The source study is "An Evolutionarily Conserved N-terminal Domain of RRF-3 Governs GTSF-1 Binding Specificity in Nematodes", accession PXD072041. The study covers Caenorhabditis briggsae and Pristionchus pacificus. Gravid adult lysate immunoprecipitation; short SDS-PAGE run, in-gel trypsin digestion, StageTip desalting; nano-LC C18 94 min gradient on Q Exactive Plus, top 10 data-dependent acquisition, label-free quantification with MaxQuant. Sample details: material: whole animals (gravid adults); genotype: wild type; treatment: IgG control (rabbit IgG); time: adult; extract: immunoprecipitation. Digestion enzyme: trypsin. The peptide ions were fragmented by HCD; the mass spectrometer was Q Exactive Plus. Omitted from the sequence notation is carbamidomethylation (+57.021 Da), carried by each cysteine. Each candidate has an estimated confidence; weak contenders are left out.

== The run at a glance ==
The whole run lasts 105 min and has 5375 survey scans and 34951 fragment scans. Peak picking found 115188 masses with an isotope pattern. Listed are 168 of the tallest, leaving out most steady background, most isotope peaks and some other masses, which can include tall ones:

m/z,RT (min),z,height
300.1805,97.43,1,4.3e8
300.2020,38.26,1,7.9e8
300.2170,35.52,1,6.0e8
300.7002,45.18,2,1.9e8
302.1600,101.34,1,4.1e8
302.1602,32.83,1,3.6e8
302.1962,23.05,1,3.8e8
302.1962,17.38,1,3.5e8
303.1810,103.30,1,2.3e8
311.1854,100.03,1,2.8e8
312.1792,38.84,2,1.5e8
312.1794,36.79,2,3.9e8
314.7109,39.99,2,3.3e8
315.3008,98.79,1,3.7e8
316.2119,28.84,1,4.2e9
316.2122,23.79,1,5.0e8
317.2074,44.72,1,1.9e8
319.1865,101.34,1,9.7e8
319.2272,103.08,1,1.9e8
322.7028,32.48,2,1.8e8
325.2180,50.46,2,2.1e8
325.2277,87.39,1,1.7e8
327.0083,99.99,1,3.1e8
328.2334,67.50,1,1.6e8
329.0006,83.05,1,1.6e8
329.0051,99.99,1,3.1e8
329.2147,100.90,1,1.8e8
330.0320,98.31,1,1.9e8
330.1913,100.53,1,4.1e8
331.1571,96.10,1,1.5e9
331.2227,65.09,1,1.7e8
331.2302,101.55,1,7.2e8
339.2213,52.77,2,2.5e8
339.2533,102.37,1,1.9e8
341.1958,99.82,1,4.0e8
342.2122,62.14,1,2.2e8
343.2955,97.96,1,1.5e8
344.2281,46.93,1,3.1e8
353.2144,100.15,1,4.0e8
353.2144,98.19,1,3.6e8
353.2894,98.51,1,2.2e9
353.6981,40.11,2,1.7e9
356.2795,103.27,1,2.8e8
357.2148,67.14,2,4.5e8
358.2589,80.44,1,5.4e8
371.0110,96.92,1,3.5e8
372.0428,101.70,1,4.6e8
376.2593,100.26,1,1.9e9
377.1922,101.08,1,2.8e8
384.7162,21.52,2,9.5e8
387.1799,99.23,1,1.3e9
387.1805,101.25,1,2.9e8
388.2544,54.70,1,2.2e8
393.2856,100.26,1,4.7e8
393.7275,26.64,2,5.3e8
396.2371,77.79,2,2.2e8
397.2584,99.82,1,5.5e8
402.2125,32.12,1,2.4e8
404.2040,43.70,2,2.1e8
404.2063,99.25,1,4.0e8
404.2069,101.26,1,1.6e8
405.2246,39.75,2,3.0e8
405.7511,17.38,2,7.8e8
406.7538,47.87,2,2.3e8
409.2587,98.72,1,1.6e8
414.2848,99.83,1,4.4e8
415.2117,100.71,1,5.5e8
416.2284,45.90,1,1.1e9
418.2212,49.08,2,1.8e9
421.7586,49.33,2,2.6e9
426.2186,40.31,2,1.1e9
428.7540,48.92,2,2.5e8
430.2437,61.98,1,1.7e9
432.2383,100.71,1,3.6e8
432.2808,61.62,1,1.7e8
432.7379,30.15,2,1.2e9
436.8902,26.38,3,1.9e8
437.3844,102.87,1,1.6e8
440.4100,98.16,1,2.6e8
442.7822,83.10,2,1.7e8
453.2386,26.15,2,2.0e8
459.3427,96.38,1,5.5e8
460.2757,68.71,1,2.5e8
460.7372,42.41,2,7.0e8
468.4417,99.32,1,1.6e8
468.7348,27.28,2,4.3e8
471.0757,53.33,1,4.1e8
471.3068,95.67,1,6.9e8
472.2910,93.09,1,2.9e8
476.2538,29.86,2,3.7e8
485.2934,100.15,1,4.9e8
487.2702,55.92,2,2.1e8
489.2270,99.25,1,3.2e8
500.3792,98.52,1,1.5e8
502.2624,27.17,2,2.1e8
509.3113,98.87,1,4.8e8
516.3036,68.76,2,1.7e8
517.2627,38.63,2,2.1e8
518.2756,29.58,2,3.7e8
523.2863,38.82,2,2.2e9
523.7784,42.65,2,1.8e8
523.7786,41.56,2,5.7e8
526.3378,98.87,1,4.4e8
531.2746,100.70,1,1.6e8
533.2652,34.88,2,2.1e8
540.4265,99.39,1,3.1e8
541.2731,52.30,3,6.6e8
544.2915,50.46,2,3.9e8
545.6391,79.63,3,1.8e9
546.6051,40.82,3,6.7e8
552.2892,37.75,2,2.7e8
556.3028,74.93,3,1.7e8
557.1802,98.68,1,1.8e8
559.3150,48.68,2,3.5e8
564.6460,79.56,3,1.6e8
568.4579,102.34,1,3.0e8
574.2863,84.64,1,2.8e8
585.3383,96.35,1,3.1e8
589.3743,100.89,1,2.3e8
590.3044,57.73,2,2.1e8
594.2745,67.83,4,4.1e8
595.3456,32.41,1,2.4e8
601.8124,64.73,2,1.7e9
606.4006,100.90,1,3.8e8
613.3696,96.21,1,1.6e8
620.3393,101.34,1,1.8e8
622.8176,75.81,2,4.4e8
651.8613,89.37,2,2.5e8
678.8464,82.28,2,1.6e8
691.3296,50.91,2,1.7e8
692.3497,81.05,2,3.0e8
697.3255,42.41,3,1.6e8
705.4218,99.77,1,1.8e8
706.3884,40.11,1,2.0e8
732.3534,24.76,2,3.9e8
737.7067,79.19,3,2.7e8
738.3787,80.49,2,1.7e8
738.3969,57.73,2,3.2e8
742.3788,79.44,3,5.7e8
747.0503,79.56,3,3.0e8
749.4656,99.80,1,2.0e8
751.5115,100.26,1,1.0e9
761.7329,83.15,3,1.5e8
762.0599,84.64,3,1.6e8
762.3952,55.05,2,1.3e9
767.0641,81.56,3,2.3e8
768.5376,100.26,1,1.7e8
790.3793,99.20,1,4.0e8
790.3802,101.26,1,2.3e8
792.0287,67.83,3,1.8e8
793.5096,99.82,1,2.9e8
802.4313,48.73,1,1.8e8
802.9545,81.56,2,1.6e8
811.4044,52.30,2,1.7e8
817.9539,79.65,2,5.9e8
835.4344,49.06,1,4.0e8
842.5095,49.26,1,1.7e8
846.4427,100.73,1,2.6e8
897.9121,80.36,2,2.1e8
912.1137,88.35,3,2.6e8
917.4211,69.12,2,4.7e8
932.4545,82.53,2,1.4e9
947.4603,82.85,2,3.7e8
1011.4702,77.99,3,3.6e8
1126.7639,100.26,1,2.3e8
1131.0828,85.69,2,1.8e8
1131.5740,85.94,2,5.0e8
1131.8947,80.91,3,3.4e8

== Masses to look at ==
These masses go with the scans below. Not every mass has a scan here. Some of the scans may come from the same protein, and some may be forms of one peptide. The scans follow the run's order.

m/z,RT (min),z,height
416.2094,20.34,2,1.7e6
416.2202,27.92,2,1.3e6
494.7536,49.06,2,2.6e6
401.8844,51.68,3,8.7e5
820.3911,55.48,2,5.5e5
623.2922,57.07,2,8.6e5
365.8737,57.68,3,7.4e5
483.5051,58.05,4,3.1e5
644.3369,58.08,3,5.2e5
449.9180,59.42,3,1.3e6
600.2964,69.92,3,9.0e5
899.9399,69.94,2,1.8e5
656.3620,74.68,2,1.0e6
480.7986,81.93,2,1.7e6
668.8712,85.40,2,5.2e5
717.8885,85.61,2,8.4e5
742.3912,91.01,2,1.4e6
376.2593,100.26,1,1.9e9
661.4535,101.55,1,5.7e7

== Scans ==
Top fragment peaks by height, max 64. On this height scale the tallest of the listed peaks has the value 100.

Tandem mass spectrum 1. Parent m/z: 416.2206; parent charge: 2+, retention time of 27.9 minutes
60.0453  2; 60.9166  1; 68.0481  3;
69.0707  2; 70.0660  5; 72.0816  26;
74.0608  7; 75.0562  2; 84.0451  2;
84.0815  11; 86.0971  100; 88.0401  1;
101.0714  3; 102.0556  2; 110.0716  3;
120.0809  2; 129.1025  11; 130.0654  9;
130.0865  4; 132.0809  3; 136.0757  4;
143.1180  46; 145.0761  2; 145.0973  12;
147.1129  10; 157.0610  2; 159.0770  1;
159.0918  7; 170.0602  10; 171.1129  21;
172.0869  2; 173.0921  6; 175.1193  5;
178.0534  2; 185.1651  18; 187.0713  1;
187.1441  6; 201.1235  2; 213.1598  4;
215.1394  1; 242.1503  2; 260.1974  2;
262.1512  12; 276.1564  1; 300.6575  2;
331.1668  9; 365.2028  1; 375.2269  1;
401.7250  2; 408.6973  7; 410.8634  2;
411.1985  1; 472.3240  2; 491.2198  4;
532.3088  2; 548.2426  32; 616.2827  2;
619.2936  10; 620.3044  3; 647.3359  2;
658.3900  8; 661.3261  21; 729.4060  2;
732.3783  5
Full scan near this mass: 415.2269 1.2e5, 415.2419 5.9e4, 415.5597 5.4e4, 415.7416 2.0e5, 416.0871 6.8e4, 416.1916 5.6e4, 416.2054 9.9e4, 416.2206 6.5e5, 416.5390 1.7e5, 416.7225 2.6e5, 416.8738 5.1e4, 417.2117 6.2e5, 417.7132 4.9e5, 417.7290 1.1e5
Likeliest peptide: GIIGNDSR
P(correct): 95%
Runners-up: none
Protein: Clu-1 (WBGene00090492, A0A2A6BQ33, Pristionchus pacificus)
Identified fragments: {"S immonium": 60.05, "L/I immonium": 86.10, "D immonium": 88.04, "a2+": 143.12, "b2+": 171.11, "y1+": 175.12, "y2+": 262.15, "y6++": 331.17, "y4+": 491.22, "y5+": 548.24, "y6+": 661.33}

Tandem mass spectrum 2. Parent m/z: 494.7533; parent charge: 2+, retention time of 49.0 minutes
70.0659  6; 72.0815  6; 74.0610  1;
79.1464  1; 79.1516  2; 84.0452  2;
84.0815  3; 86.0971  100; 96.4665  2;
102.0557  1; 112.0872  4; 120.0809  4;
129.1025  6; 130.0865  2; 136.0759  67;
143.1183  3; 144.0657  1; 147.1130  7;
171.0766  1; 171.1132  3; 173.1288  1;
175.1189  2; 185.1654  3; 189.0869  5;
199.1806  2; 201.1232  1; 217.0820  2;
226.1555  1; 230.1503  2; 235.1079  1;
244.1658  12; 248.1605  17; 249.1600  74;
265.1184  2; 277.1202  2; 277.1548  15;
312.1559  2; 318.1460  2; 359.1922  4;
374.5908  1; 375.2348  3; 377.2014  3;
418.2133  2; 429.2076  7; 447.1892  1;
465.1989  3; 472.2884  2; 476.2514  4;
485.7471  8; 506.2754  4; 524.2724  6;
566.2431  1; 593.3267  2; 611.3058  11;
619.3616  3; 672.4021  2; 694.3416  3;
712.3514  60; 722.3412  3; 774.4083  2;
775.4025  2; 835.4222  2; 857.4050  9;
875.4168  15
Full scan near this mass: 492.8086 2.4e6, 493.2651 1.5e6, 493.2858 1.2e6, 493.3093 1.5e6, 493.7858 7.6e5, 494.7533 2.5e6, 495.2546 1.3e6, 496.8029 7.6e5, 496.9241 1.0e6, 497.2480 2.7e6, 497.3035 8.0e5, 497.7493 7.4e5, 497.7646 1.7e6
Likeliest peptide: LYTSFETK
P(correct): 99%
Runners-up: none
Protein: Clu-1 (WBGene00090492, A0A2A6BQ33, Pristionchus pacificus)
Identified fragments: {"T immonium": 74.06, "E-H2O immonium": 84.05, "K-NH3 immonium": 84.08, "L/I immonium": 86.10, "E immonium": 102.06, "F immonium": 120.08, "y1-H2O+": 129.10, "y1-NH3+": 130.09, "Y immonium": 136.08, "y1+": 147.11, "internal-TS-H2O": 171.08, "internal-TS": 189.09, "y2-H2O+": 230.15, "internal-SF": 235.11, "y2+": 248.16, "a2+": 249.16, "internal-YT": 265.12, "internal-FE": 277.12, "b2+": 277.15, "y3-H2O+": 359.19, "y3+": 377.20, "y7-H2O++": 429.21, "internal-TSFE": 465.20, "precursor-H2O++": 485.75, "y4+": 524.27, "y5+": 611.31, "y6-H2O+": 694.34, "y6+": 712.35, "y7-H2O+": 857.41, "y7+": 875.42}

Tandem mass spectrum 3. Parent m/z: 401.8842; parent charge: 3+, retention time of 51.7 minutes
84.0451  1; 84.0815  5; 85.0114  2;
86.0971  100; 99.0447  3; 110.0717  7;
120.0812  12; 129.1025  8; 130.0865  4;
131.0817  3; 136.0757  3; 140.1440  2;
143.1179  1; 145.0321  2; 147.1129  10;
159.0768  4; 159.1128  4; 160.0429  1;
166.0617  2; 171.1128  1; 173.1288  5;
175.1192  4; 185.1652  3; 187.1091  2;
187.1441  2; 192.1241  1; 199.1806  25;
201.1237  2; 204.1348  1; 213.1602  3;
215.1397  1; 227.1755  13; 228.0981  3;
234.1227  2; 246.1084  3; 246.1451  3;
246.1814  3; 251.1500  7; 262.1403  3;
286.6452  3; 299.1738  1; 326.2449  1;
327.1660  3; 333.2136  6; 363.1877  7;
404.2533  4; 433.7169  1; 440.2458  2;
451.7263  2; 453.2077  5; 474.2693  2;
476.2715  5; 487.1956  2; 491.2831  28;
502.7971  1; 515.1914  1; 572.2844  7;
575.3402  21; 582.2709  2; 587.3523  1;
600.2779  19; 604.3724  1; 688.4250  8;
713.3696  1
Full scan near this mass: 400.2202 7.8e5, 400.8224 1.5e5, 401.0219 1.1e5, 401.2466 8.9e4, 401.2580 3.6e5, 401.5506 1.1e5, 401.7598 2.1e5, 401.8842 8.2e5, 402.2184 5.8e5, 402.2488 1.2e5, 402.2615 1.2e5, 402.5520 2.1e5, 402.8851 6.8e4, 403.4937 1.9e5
Likeliest peptide: IHSDFISASVK
P(correct): 99%
Runners-up: none
Protein: Clu-1 (WBGene00090492, A0A2A6BQ33, Pristionchus pacificus)
Identified fragments: {"K-NH3 immonium": 84.08, "L/I immonium": 86.10, "H immonium": 110.07, "F immonium": 120.08, "y1-H2O+": 129.10, "y1-NH3+": 130.09, "internal-SA-CO": 131.08, "y1+": 147.11, "internal-SA": 159.08, "internal-SV-CO": 159.11, "internal-IS-CO": 173.13, "internal-SV": 187.11, "internal-IS": 201.12, "internal-SAS-H2O": 228.10, "internal-SAS": 246.11, "y5++": 246.15, "y2+": 246.18, "b2+": 251.15, "y3+": 333.21, "y4+": 404.25, "b4+": 453.21, "internal-HSDF": 487.20, "y5+": 491.28, "a5+": 572.28, "b5-H2O+": 582.27, "b5+": 600.28, "y6+": 604.37, "b6+": 713.37}

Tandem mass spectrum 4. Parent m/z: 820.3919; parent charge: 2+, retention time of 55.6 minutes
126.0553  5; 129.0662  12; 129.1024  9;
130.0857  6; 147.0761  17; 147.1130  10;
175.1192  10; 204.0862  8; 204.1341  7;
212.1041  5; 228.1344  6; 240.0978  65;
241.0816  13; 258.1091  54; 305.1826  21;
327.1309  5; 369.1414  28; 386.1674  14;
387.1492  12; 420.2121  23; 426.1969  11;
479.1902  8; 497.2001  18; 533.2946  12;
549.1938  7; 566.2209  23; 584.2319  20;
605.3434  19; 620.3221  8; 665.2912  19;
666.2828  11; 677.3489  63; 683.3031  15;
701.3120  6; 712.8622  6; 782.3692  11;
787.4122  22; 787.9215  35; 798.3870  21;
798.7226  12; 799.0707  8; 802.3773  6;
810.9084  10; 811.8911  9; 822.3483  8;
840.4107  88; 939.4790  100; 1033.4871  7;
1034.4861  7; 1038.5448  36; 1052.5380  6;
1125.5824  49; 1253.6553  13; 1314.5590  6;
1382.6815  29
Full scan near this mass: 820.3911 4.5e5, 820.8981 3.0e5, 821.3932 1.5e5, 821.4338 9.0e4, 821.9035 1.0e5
Likeliest peptide: EQEQSVVYGSIDTGK
P(correct): 99%
Runners-up: none
Protein: Clu-1 (WBGene00090492, A0A2A6BQ33, Pristionchus pacificus)
Identified fragments: {"y1-H2O+": 129.10, "y1-NH3+": 130.09, "y1+": 147.11, "y2+": 204.13, "b2-H2O+": 240.10, "b2-NH3+": 241.08, "b2+": 258.11, "y3+": 305.18, "b3-H2O+": 369.14, "internal-QEQ": 386.17, "b3+": 387.15, "y4+": 420.21, "b4-H2O+": 497.20, "y5+": 533.29, "b5-H2O+": 584.23, "y6+": 620.32, "y7+": 677.35, "b6-H2O+": 683.30, "b6+": 701.31, "b7-H2O+": 782.37, "y8+": 840.41, "y9+": 939.48, "y10+": 1038.54, "y11+": 1125.58, "y13+": 1382.68}

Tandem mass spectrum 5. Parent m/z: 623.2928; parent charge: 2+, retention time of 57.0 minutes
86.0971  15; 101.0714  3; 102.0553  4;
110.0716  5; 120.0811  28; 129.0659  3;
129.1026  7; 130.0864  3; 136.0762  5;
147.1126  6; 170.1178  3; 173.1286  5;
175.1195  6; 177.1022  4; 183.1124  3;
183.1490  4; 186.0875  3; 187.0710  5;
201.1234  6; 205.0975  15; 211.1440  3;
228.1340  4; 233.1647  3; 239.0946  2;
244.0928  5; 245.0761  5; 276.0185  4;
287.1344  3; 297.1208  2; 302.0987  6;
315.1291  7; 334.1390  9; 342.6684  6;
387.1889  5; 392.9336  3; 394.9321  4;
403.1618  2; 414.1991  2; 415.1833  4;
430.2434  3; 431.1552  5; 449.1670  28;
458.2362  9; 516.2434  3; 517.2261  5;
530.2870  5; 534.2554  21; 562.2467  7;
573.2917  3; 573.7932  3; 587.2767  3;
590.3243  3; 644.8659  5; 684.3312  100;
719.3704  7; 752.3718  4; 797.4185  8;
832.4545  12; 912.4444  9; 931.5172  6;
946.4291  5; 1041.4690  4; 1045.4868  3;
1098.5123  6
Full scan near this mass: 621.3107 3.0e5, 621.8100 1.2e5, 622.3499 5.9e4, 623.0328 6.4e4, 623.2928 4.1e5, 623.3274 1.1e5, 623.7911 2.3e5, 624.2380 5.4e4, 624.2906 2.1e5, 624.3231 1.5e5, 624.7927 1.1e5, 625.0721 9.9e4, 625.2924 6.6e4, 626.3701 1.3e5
Likeliest peptide: FGEDIPEGPER
P(correct): 99%
Runners-up: none
Protein: Asparagine--tRNA ligase, cytoplasmic (WBGene00094728, A0A2A6BUY9, Pristionchus pacificus)
Identified fragments: {"L/I immonium": 86.10, "E immonium": 102.06, "F immonium": 120.08, "y1+": 175.12, "a2+": 177.10, "internal-IP-CO": 183.15, "internal-GE": 187.07, "b2+": 205.10, "internal-IP": 211.14, "internal-ED": 245.08, "y2-NH3+": 287.13, "internal-GED": 302.10, "b3+": 334.14, "y6++": 342.67, "internal-GEDI": 415.18, "b4-H2O+": 431.16, "b4+": 449.17, "y4+": 458.24, "a5+": 534.26, "b5+": 562.25, "y5+": 587.28, "y6+": 684.33, "y7+": 797.42, "y8+": 912.44, "y9+": 1041.47, "y10+": 1098.51}

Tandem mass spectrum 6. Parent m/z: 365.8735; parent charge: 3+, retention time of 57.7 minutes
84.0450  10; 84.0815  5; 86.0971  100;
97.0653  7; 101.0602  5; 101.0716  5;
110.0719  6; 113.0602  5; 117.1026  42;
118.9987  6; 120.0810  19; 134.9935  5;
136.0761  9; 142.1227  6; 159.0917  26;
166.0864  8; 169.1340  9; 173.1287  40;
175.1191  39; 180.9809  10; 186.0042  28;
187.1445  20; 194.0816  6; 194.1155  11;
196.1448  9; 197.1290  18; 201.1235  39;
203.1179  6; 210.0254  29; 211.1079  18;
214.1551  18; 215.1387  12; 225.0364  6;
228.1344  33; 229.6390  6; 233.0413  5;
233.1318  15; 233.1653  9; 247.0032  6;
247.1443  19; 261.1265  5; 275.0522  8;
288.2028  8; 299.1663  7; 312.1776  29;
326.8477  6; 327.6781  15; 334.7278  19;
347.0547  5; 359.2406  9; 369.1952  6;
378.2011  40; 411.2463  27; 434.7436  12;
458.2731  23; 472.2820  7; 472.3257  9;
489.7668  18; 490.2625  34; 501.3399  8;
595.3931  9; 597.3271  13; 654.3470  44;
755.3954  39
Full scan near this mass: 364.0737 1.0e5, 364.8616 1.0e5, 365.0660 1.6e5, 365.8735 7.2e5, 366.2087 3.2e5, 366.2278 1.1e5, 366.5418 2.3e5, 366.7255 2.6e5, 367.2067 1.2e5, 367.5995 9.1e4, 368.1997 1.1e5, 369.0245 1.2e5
Likeliest peptide: VQITGWVHR
P(correct): 99%
Runners-up: none
Protein: Asparagine--tRNA ligase, cytoplasmic (WBGene00094728, A0A2A6BUY9, Pristionchus pacificus)
Identified fragments: {"Q-NH3 immonium": 84.05, "L/I immonium": 86.10, "Q immonium": 101.07, "H immonium": 110.07, "W immonium": 159.09, "y1+": 175.12, "internal-IT-CO": 187.14, "internal-IT-H2O": 197.13, "b2-NH3+": 211.11, "internal-IT": 215.14, "b2+": 228.13, "y4++": 299.17, "y2+": 312.18, "y5++": 327.68, "y6-H2O++": 369.20, "y6++": 378.20, "y3+": 411.25, "y7++": 434.74, "y8-H2O++": 489.77, "y8-NH3++": 490.26, "y4+": 597.33, "y5+": 654.35, "y6+": 755.40}

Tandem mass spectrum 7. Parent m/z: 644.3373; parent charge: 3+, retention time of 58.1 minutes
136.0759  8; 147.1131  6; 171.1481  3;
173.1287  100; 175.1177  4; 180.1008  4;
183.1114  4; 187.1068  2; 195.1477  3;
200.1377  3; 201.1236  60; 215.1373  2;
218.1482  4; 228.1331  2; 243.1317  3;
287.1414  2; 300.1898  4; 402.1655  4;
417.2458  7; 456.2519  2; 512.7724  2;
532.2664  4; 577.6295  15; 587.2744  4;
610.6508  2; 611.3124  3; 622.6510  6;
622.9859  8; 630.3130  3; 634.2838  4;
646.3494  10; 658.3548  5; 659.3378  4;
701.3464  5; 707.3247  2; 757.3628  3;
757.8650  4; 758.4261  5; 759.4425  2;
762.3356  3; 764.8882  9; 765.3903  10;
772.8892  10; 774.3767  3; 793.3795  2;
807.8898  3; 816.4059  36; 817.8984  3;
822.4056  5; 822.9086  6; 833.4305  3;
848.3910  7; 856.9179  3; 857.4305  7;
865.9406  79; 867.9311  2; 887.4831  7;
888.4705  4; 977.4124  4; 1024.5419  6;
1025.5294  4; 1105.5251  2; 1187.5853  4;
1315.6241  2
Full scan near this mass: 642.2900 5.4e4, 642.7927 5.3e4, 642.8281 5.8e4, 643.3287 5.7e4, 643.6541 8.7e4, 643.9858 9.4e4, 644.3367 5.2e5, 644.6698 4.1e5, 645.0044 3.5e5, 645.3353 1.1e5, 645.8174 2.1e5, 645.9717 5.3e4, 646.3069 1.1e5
Likeliest peptide: TVVSNDKYHELLDQAAK
P(correct): 99%
Runners-up: none
Protein: Clu-1 (WBGene00090492, A0A2A6BQ33, Pristionchus pacificus)
Identified fragments: {"Y immonium": 136.08, "y1+": 147.11, "a2+": 173.13, "b2-H2O+": 183.11, "internal-VS": 187.11, "y2-H2O+": 200.14, "b2+": 201.12, "internal-EL-CO": 215.14, "y2+": 218.15, "internal-EL": 243.13, "b3+": 300.19, "y4+": 417.25, "y9++": 512.77, "y5+": 532.27, "y15+++": 577.63, "b10++": 587.27, "y16+++": 610.65, "y11++": 658.35, "b13++": 757.87, "y7+": 758.43, "y13++": 772.89, "y14-NH3++": 807.89, "y14++": 816.41, "y15-H2O++": 856.92, "b15++": 857.43, "y15++": 865.94, "y8+": 887.48, "y9+": 1024.54, "y10+": 1187.59}

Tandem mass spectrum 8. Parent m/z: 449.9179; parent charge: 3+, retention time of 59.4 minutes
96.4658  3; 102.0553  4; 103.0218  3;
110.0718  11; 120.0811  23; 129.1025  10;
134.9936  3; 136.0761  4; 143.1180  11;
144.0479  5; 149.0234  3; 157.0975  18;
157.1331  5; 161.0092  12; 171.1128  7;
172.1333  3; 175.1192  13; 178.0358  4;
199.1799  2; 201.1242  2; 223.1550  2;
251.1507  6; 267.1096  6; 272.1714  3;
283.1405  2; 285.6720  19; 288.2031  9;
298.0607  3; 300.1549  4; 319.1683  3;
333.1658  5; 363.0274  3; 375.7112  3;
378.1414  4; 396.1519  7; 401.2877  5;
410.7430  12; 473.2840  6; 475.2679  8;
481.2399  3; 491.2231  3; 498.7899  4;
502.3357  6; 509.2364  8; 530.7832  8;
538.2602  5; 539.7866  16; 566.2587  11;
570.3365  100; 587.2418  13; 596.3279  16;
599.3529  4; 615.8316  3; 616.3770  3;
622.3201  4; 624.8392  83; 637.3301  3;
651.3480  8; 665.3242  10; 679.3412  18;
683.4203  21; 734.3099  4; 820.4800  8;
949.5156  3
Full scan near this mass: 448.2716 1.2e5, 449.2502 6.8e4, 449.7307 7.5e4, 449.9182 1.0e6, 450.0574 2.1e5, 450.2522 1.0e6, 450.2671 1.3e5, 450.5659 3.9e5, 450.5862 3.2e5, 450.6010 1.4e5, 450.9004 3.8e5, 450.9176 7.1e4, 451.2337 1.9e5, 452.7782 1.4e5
Likeliest peptide: VGIEEHLPGQIR
P(correct): 99%
Runners-up: none
Protein: Clu-1 (WBGene00090492, A0A2A6BQ33, Pristionchus pacificus)
Identified fragments: {"E immonium": 102.06, "H immonium": 110.07, "a2+": 129.10, "internal-GI-CO": 143.12, "b2+": 157.10, "internal-GI": 171.11, "y1+": 175.12, "internal-HL-CO": 223.16, "internal-HL": 251.15, "internal-EH": 267.11, "internal-PGQ": 283.14, "y5++": 285.67, "y2+": 288.20, "internal-GIE": 300.15, "b6++": 333.17, "internal-EEH-H2O": 378.14, "internal-EEH": 396.15, "y7++": 410.74, "y4+": 473.28, "y8++": 475.27, "internal-IEEH": 509.24, "y9++": 539.79, "y5+": 570.34, "y10++": 596.33, "y11-H2O++": 615.83, "y11++": 624.84, "a6+": 637.33, "b6+": 665.32, "y6+": 683.42, "y7+": 820.48, "y8+": 949.52}

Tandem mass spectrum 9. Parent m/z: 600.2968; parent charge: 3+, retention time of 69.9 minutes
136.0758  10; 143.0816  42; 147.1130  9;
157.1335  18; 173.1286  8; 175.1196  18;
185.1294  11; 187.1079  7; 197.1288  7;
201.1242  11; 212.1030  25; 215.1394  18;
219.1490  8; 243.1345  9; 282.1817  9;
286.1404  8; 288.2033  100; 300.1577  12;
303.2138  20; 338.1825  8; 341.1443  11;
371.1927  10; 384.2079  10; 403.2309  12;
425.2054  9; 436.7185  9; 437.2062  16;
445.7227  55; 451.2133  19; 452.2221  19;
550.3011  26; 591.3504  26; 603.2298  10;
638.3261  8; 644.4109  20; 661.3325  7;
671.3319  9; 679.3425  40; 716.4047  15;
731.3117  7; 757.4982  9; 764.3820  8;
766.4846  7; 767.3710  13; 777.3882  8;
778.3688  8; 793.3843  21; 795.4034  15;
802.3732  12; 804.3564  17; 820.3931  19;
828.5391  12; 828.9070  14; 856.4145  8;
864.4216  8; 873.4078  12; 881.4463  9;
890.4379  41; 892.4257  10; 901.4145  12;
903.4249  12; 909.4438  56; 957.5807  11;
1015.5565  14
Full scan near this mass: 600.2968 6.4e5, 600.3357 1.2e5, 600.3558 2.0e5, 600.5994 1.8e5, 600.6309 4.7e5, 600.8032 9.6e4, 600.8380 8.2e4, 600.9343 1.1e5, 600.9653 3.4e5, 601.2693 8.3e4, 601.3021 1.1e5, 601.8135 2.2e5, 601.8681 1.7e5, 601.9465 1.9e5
Likeliest peptide: AAESVHSLNPNEFDIR
P(correct): 99%
Runners-up: none
Protein: Clu-1 (WBGene00090492, A0A2A6BQ33, Pristionchus pacificus)
Identified fragments: {"b2+": 143.08, "internal-SL-CO": 173.13, "y1+": 175.12, "internal-SV": 187.11, "internal-SL": 201.12, "internal-NP": 212.10, "y2+": 288.20, "internal-HSL": 338.18, "b4-H2O+": 341.14, "y3+": 403.23, "y7-H2O++": 436.72, "y7-NH3++": 437.21, "y7++": 445.72, "y4+": 550.30, "y5-H2O+": 661.33, "y11++": 671.33, "y5+": 679.34, "y13++": 764.38, "b8-H2O+": 777.39, "y6+": 793.38, "b8+": 795.40, "y14-NH3++": 820.39, "y14++": 828.91, "y15++": 864.42, "y7-NH3+": 873.41, "a9+": 881.45, "y7+": 890.44, "b9-NH3+": 892.43, "b9+": 909.44}

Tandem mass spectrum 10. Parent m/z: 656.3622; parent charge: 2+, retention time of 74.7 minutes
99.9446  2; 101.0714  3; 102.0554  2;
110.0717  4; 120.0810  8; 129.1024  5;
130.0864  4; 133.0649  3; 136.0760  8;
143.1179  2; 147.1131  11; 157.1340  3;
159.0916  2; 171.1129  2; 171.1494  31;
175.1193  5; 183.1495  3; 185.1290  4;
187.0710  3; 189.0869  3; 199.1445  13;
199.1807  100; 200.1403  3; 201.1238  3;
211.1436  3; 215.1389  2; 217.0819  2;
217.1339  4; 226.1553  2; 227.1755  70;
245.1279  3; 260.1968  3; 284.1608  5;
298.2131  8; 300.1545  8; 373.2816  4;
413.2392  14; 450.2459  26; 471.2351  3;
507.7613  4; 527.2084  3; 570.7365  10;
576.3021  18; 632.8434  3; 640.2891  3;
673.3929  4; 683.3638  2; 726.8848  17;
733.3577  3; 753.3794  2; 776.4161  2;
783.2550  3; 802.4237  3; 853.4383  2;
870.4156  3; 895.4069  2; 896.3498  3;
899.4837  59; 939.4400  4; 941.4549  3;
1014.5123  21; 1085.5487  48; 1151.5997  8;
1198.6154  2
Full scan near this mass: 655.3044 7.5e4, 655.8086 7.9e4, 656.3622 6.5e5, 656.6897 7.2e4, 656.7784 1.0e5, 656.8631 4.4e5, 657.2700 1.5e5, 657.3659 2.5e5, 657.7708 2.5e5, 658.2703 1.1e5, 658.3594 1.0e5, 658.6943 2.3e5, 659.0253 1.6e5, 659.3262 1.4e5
Likeliest peptide: LLADPENADLIK
P(correct): 99%
Runners-up: none
Protein: Asparagine--tRNA ligase, cytoplasmic (WBGene00094728, A0A2A6BUY9, Pristionchus pacificus)
Identified fragments: {"E immonium": 102.06, "y1-H2O+": 129.10, "y1-NH3+": 130.09, "y1+": 147.11, "internal-LA-CO": 157.13, "internal-LA": 185.13, "internal-AD": 187.07, "a2+": 199.18, "b2+": 227.18, "y2+": 260.20, "b3+": 298.21, "internal-LAD": 300.15, "y3+": 373.28, "b4+": 413.24, "y8++": 450.25, "y9++": 507.76, "internal-PENAD": 527.21, "y6+": 673.39, "b7+": 753.38, "y7+": 802.42, "y8+": 899.48, "b9+": 939.44, "y9+": 1014.51, "y10+": 1085.55}

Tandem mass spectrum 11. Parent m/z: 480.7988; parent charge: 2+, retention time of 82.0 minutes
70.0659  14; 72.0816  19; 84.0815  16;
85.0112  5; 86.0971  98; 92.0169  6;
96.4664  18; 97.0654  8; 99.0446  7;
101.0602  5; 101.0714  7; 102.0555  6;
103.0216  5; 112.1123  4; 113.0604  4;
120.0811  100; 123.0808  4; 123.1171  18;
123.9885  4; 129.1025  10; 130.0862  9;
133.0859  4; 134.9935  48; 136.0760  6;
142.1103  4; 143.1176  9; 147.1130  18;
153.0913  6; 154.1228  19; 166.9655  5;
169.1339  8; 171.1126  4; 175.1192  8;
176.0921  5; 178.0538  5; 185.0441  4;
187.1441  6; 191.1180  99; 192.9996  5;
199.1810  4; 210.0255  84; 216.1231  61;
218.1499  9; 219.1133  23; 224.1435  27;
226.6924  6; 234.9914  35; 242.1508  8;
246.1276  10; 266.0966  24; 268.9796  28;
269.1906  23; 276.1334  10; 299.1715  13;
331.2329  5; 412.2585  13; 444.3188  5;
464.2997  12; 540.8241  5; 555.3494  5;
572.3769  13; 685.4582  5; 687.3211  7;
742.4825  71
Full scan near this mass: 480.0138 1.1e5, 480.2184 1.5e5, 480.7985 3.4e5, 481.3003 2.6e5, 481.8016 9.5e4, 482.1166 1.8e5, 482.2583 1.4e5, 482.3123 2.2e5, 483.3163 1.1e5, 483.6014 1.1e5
Likeliest peptide: AFGIQLLAK
P(correct): 99%
Runners-up: none
Protein: Clu-1 (WBGene00090492, A0A2A6BQ33, Pristionchus pacificus)
Identified fragments: {"K-NH3 immonium": 84.08, "L/I immonium": 86.10, "Q immonium": 101.07, "F immonium": 120.08, "y1-H2O+": 129.10, "y1-NH3+": 130.09, "internal-GI-CO": 143.12, "y1+": 147.11, "internal-GI": 171.11, "a2+": 191.12, "y2+": 218.15, "b2+": 219.11, "internal-IQ": 242.15, "b3+": 276.13, "internal-GIQ": 299.17, "y3+": 331.23, "internal-GIQL": 412.26, "y4+": 444.32, "y5-NH3+": 555.35, "y5+": 572.38, "y6+": 685.46, "y7+": 742.48}

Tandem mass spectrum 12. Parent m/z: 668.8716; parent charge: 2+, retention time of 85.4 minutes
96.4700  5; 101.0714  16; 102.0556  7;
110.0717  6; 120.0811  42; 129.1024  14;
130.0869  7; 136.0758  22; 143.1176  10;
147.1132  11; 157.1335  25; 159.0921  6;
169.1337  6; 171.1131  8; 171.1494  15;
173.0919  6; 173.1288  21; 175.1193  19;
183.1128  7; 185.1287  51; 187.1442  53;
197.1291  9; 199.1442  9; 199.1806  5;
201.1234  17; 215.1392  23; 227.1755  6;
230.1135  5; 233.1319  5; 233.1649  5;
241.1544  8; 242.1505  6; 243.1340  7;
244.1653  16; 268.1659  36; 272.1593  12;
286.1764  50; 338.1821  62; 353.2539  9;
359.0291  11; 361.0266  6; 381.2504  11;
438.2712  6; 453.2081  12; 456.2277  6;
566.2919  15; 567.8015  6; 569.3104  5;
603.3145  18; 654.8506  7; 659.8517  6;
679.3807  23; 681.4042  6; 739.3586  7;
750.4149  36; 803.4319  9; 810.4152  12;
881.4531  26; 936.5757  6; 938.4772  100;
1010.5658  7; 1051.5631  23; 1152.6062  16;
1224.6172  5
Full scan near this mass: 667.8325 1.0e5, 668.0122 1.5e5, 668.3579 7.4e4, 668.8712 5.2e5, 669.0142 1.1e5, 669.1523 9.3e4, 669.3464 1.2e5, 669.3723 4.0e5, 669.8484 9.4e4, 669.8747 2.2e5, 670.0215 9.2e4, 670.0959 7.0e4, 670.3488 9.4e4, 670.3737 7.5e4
Likeliest peptide: LATLGMAIIDYR
P(correct): 99%
Runners-up: none
Protein: Clu-1 (WBGene00090492, A0A2A6BQ33, Pristionchus pacificus)
Identified fragments: {"Y immonium": 136.08, "internal-LG-CO": 143.12, "a2+": 157.13, "internal-LG": 171.11, "internal-AT": 173.09, "y1+": 175.12, "b2+": 185.13, "internal-TL-CO": 187.14, "internal-TL-H2O": 197.13, "internal-II-CO": 199.18, "internal-TL": 215.14, "internal-II": 227.18, "b3-H2O+": 268.17, "internal-TLG": 272.16, "b3+": 286.18, "y2+": 338.18, "b4-H2O+": 381.25, "b5-H2O+": 438.27, "y3+": 453.21, "y4+": 566.29, "y10-H2O++": 567.80, "b6-H2O+": 569.31, "y11-H2O++": 603.31, "y5+": 679.38, "y6+": 750.41, "y7+": 881.45, "y8+": 938.48, "y9+": 1051.56, "y10+": 1152.61}

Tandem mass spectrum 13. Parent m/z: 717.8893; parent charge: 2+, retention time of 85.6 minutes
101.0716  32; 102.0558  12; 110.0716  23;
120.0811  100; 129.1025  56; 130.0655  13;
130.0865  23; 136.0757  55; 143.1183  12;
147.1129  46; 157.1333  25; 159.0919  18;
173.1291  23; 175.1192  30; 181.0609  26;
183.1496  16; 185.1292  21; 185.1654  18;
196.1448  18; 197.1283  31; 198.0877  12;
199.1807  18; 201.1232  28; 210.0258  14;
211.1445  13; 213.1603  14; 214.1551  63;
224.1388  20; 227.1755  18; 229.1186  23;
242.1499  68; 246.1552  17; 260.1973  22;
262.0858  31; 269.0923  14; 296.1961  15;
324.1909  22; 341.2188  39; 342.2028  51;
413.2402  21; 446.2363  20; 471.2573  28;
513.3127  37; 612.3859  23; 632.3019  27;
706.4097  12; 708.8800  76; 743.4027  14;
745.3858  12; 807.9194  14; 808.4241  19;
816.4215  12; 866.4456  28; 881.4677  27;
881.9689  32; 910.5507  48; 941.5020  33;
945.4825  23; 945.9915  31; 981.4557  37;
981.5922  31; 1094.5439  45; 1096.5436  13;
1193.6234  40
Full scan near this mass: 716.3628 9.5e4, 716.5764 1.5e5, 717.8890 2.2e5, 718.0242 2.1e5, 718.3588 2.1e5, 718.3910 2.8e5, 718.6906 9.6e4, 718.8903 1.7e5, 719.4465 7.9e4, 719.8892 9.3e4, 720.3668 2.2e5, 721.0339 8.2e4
Likeliest peptide: QLVIDCGEFLLK
P(correct): 99%
Runners-up: none
Protein: Clu-1 (WBGene00090492, A0A2A6BQ33, Pristionchus pacificus)
Identified fragments: {"a1+": 101.07, "E immonium": 102.06, "F immonium": 120.08, "y1-H2O+": 129.10, "y1-NH3+": 130.09, "y1+": 147.11, "a2+": 214.16, "b2-H2O+": 224.14, "b2+": 242.15, "y2+": 260.20, "b3-NH3+": 324.19, "b3+": 341.22, "y6+": 706.41, "precursor-H2O++": 708.88, "y7+": 866.45, "y9+": 1094.54, "y10+": 1193.62}
Likely interfering peptide: LDLIAGQIVPQIR/2 at m/z 718.44, with y1+ 175.12, b2+ 229.12, b3+ 342.20, y4+ 513.31, y5+ 612.39, y8+ 910.55

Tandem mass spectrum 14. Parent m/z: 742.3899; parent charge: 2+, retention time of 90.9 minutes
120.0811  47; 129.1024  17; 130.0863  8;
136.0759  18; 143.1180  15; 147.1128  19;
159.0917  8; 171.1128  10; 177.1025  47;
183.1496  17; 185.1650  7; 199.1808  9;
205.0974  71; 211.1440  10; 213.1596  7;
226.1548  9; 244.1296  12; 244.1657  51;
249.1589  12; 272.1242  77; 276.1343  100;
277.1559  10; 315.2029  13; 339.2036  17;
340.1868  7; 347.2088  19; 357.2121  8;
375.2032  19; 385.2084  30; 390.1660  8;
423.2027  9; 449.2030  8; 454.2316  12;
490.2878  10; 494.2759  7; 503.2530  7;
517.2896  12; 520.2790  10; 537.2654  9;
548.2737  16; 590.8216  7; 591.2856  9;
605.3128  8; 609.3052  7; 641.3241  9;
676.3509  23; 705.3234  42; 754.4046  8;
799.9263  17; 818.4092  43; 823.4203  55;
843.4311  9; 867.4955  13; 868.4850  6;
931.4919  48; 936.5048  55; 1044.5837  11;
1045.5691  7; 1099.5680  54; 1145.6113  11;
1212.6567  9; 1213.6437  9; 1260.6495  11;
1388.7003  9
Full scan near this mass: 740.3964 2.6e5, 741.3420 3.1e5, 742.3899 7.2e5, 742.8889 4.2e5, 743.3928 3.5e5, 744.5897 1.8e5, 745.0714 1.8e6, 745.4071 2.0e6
Likeliest peptide: GDVLYLFADTLEK
P(correct): 99%
Runners-up: none
Protein: Clu-1 (WBGene00090492, A0A2A6BQ33, Pristionchus pacificus)
Identified fragments: {"F immonium": 120.08, "y1-H2O+": 129.10, "y1-NH3+": 130.09, "Y immonium": 136.08, "y1+": 147.11, "a3+": 244.13, "b3+": 272.12, "a4+": 357.21, "b4+": 385.21, "y4+": 490.29, "a5+": 520.28, "b5+": 548.27, "y5+": 605.31, "y6+": 676.35, "y7+": 823.42, "y8+": 936.50, "y9+": 1099.57, "y10+": 1212.66}

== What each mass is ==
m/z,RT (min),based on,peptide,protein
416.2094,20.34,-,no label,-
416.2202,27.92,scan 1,GIIGNDSR,Clu-1 (A0A2A6BQ33)
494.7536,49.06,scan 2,LYTSFETK,Clu-1 (A0A2A6BQ33)
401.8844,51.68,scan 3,IHSDFISASVK,Clu-1 (A0A2A6BQ33)
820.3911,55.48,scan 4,EQEQSVVYGSIDTGK,Clu-1 (A0A2A6BQ33)
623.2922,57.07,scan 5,FGEDIPEGPER,"Asparagine--tRNA ligase, cytoplasmic (A0A2A6BUY9)"
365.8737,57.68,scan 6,VQITGWVHR,"Asparagine--tRNA ligase, cytoplasmic (A0A2A6BUY9)"
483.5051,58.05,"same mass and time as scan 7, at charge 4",TVVSNDKYHELLDQAAK,Clu-1 (A0A2A6BQ33)
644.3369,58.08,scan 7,TVVSNDKYHELLDQAAK,Clu-1 (A0A2A6BQ33)
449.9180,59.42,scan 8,VGIEEHLPGQIR,Clu-1 (A0A2A6BQ33)
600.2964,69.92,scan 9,AAESVHSLNPNEFDIR,Clu-1 (A0A2A6BQ33)
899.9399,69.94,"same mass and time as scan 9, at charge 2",AAESVHSLNPNEFDIR,Clu-1 (A0A2A6BQ33)
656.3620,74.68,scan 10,LLADPENADLIK,"Asparagine--tRNA ligase, cytoplasmic (A0A2A6BUY9)"
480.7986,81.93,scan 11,AFGIQLLAK,Clu-1 (A0A2A6BQ33)
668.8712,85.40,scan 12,LATLGMAIIDYR,Clu-1 (A0A2A6BQ33)
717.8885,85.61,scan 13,QLVIDCGEFLLK,Clu-1 (A0A2A6BQ33)
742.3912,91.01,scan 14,GDVLYLFADTLEK,Clu-1 (A0A2A6BQ33)
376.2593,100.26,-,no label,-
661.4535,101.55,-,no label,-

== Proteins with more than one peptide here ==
- Scans 1, 2, 3, 4, 7, 8, 9, 11, 12, 13 and 14: 11 peptides of Clu-1 (WBGene00090492, A0A2A6BQ33, Pristionchus pacificus). These scans cover residues 258-270, 371-382, 412-422, 495-506, 523-554, 577-592, 695-710, 733-744 and 887-895 of its 1239 residues.
- Scans 5, 6 and 10: 3 peptides of Asparagine--tRNA ligase, cytoplasmic (WBGene00094728, A0A2A6BUY9, Pristionchus pacificus). These scans cover residues 127-135, 364-375 and 416-426 of its 569 residues.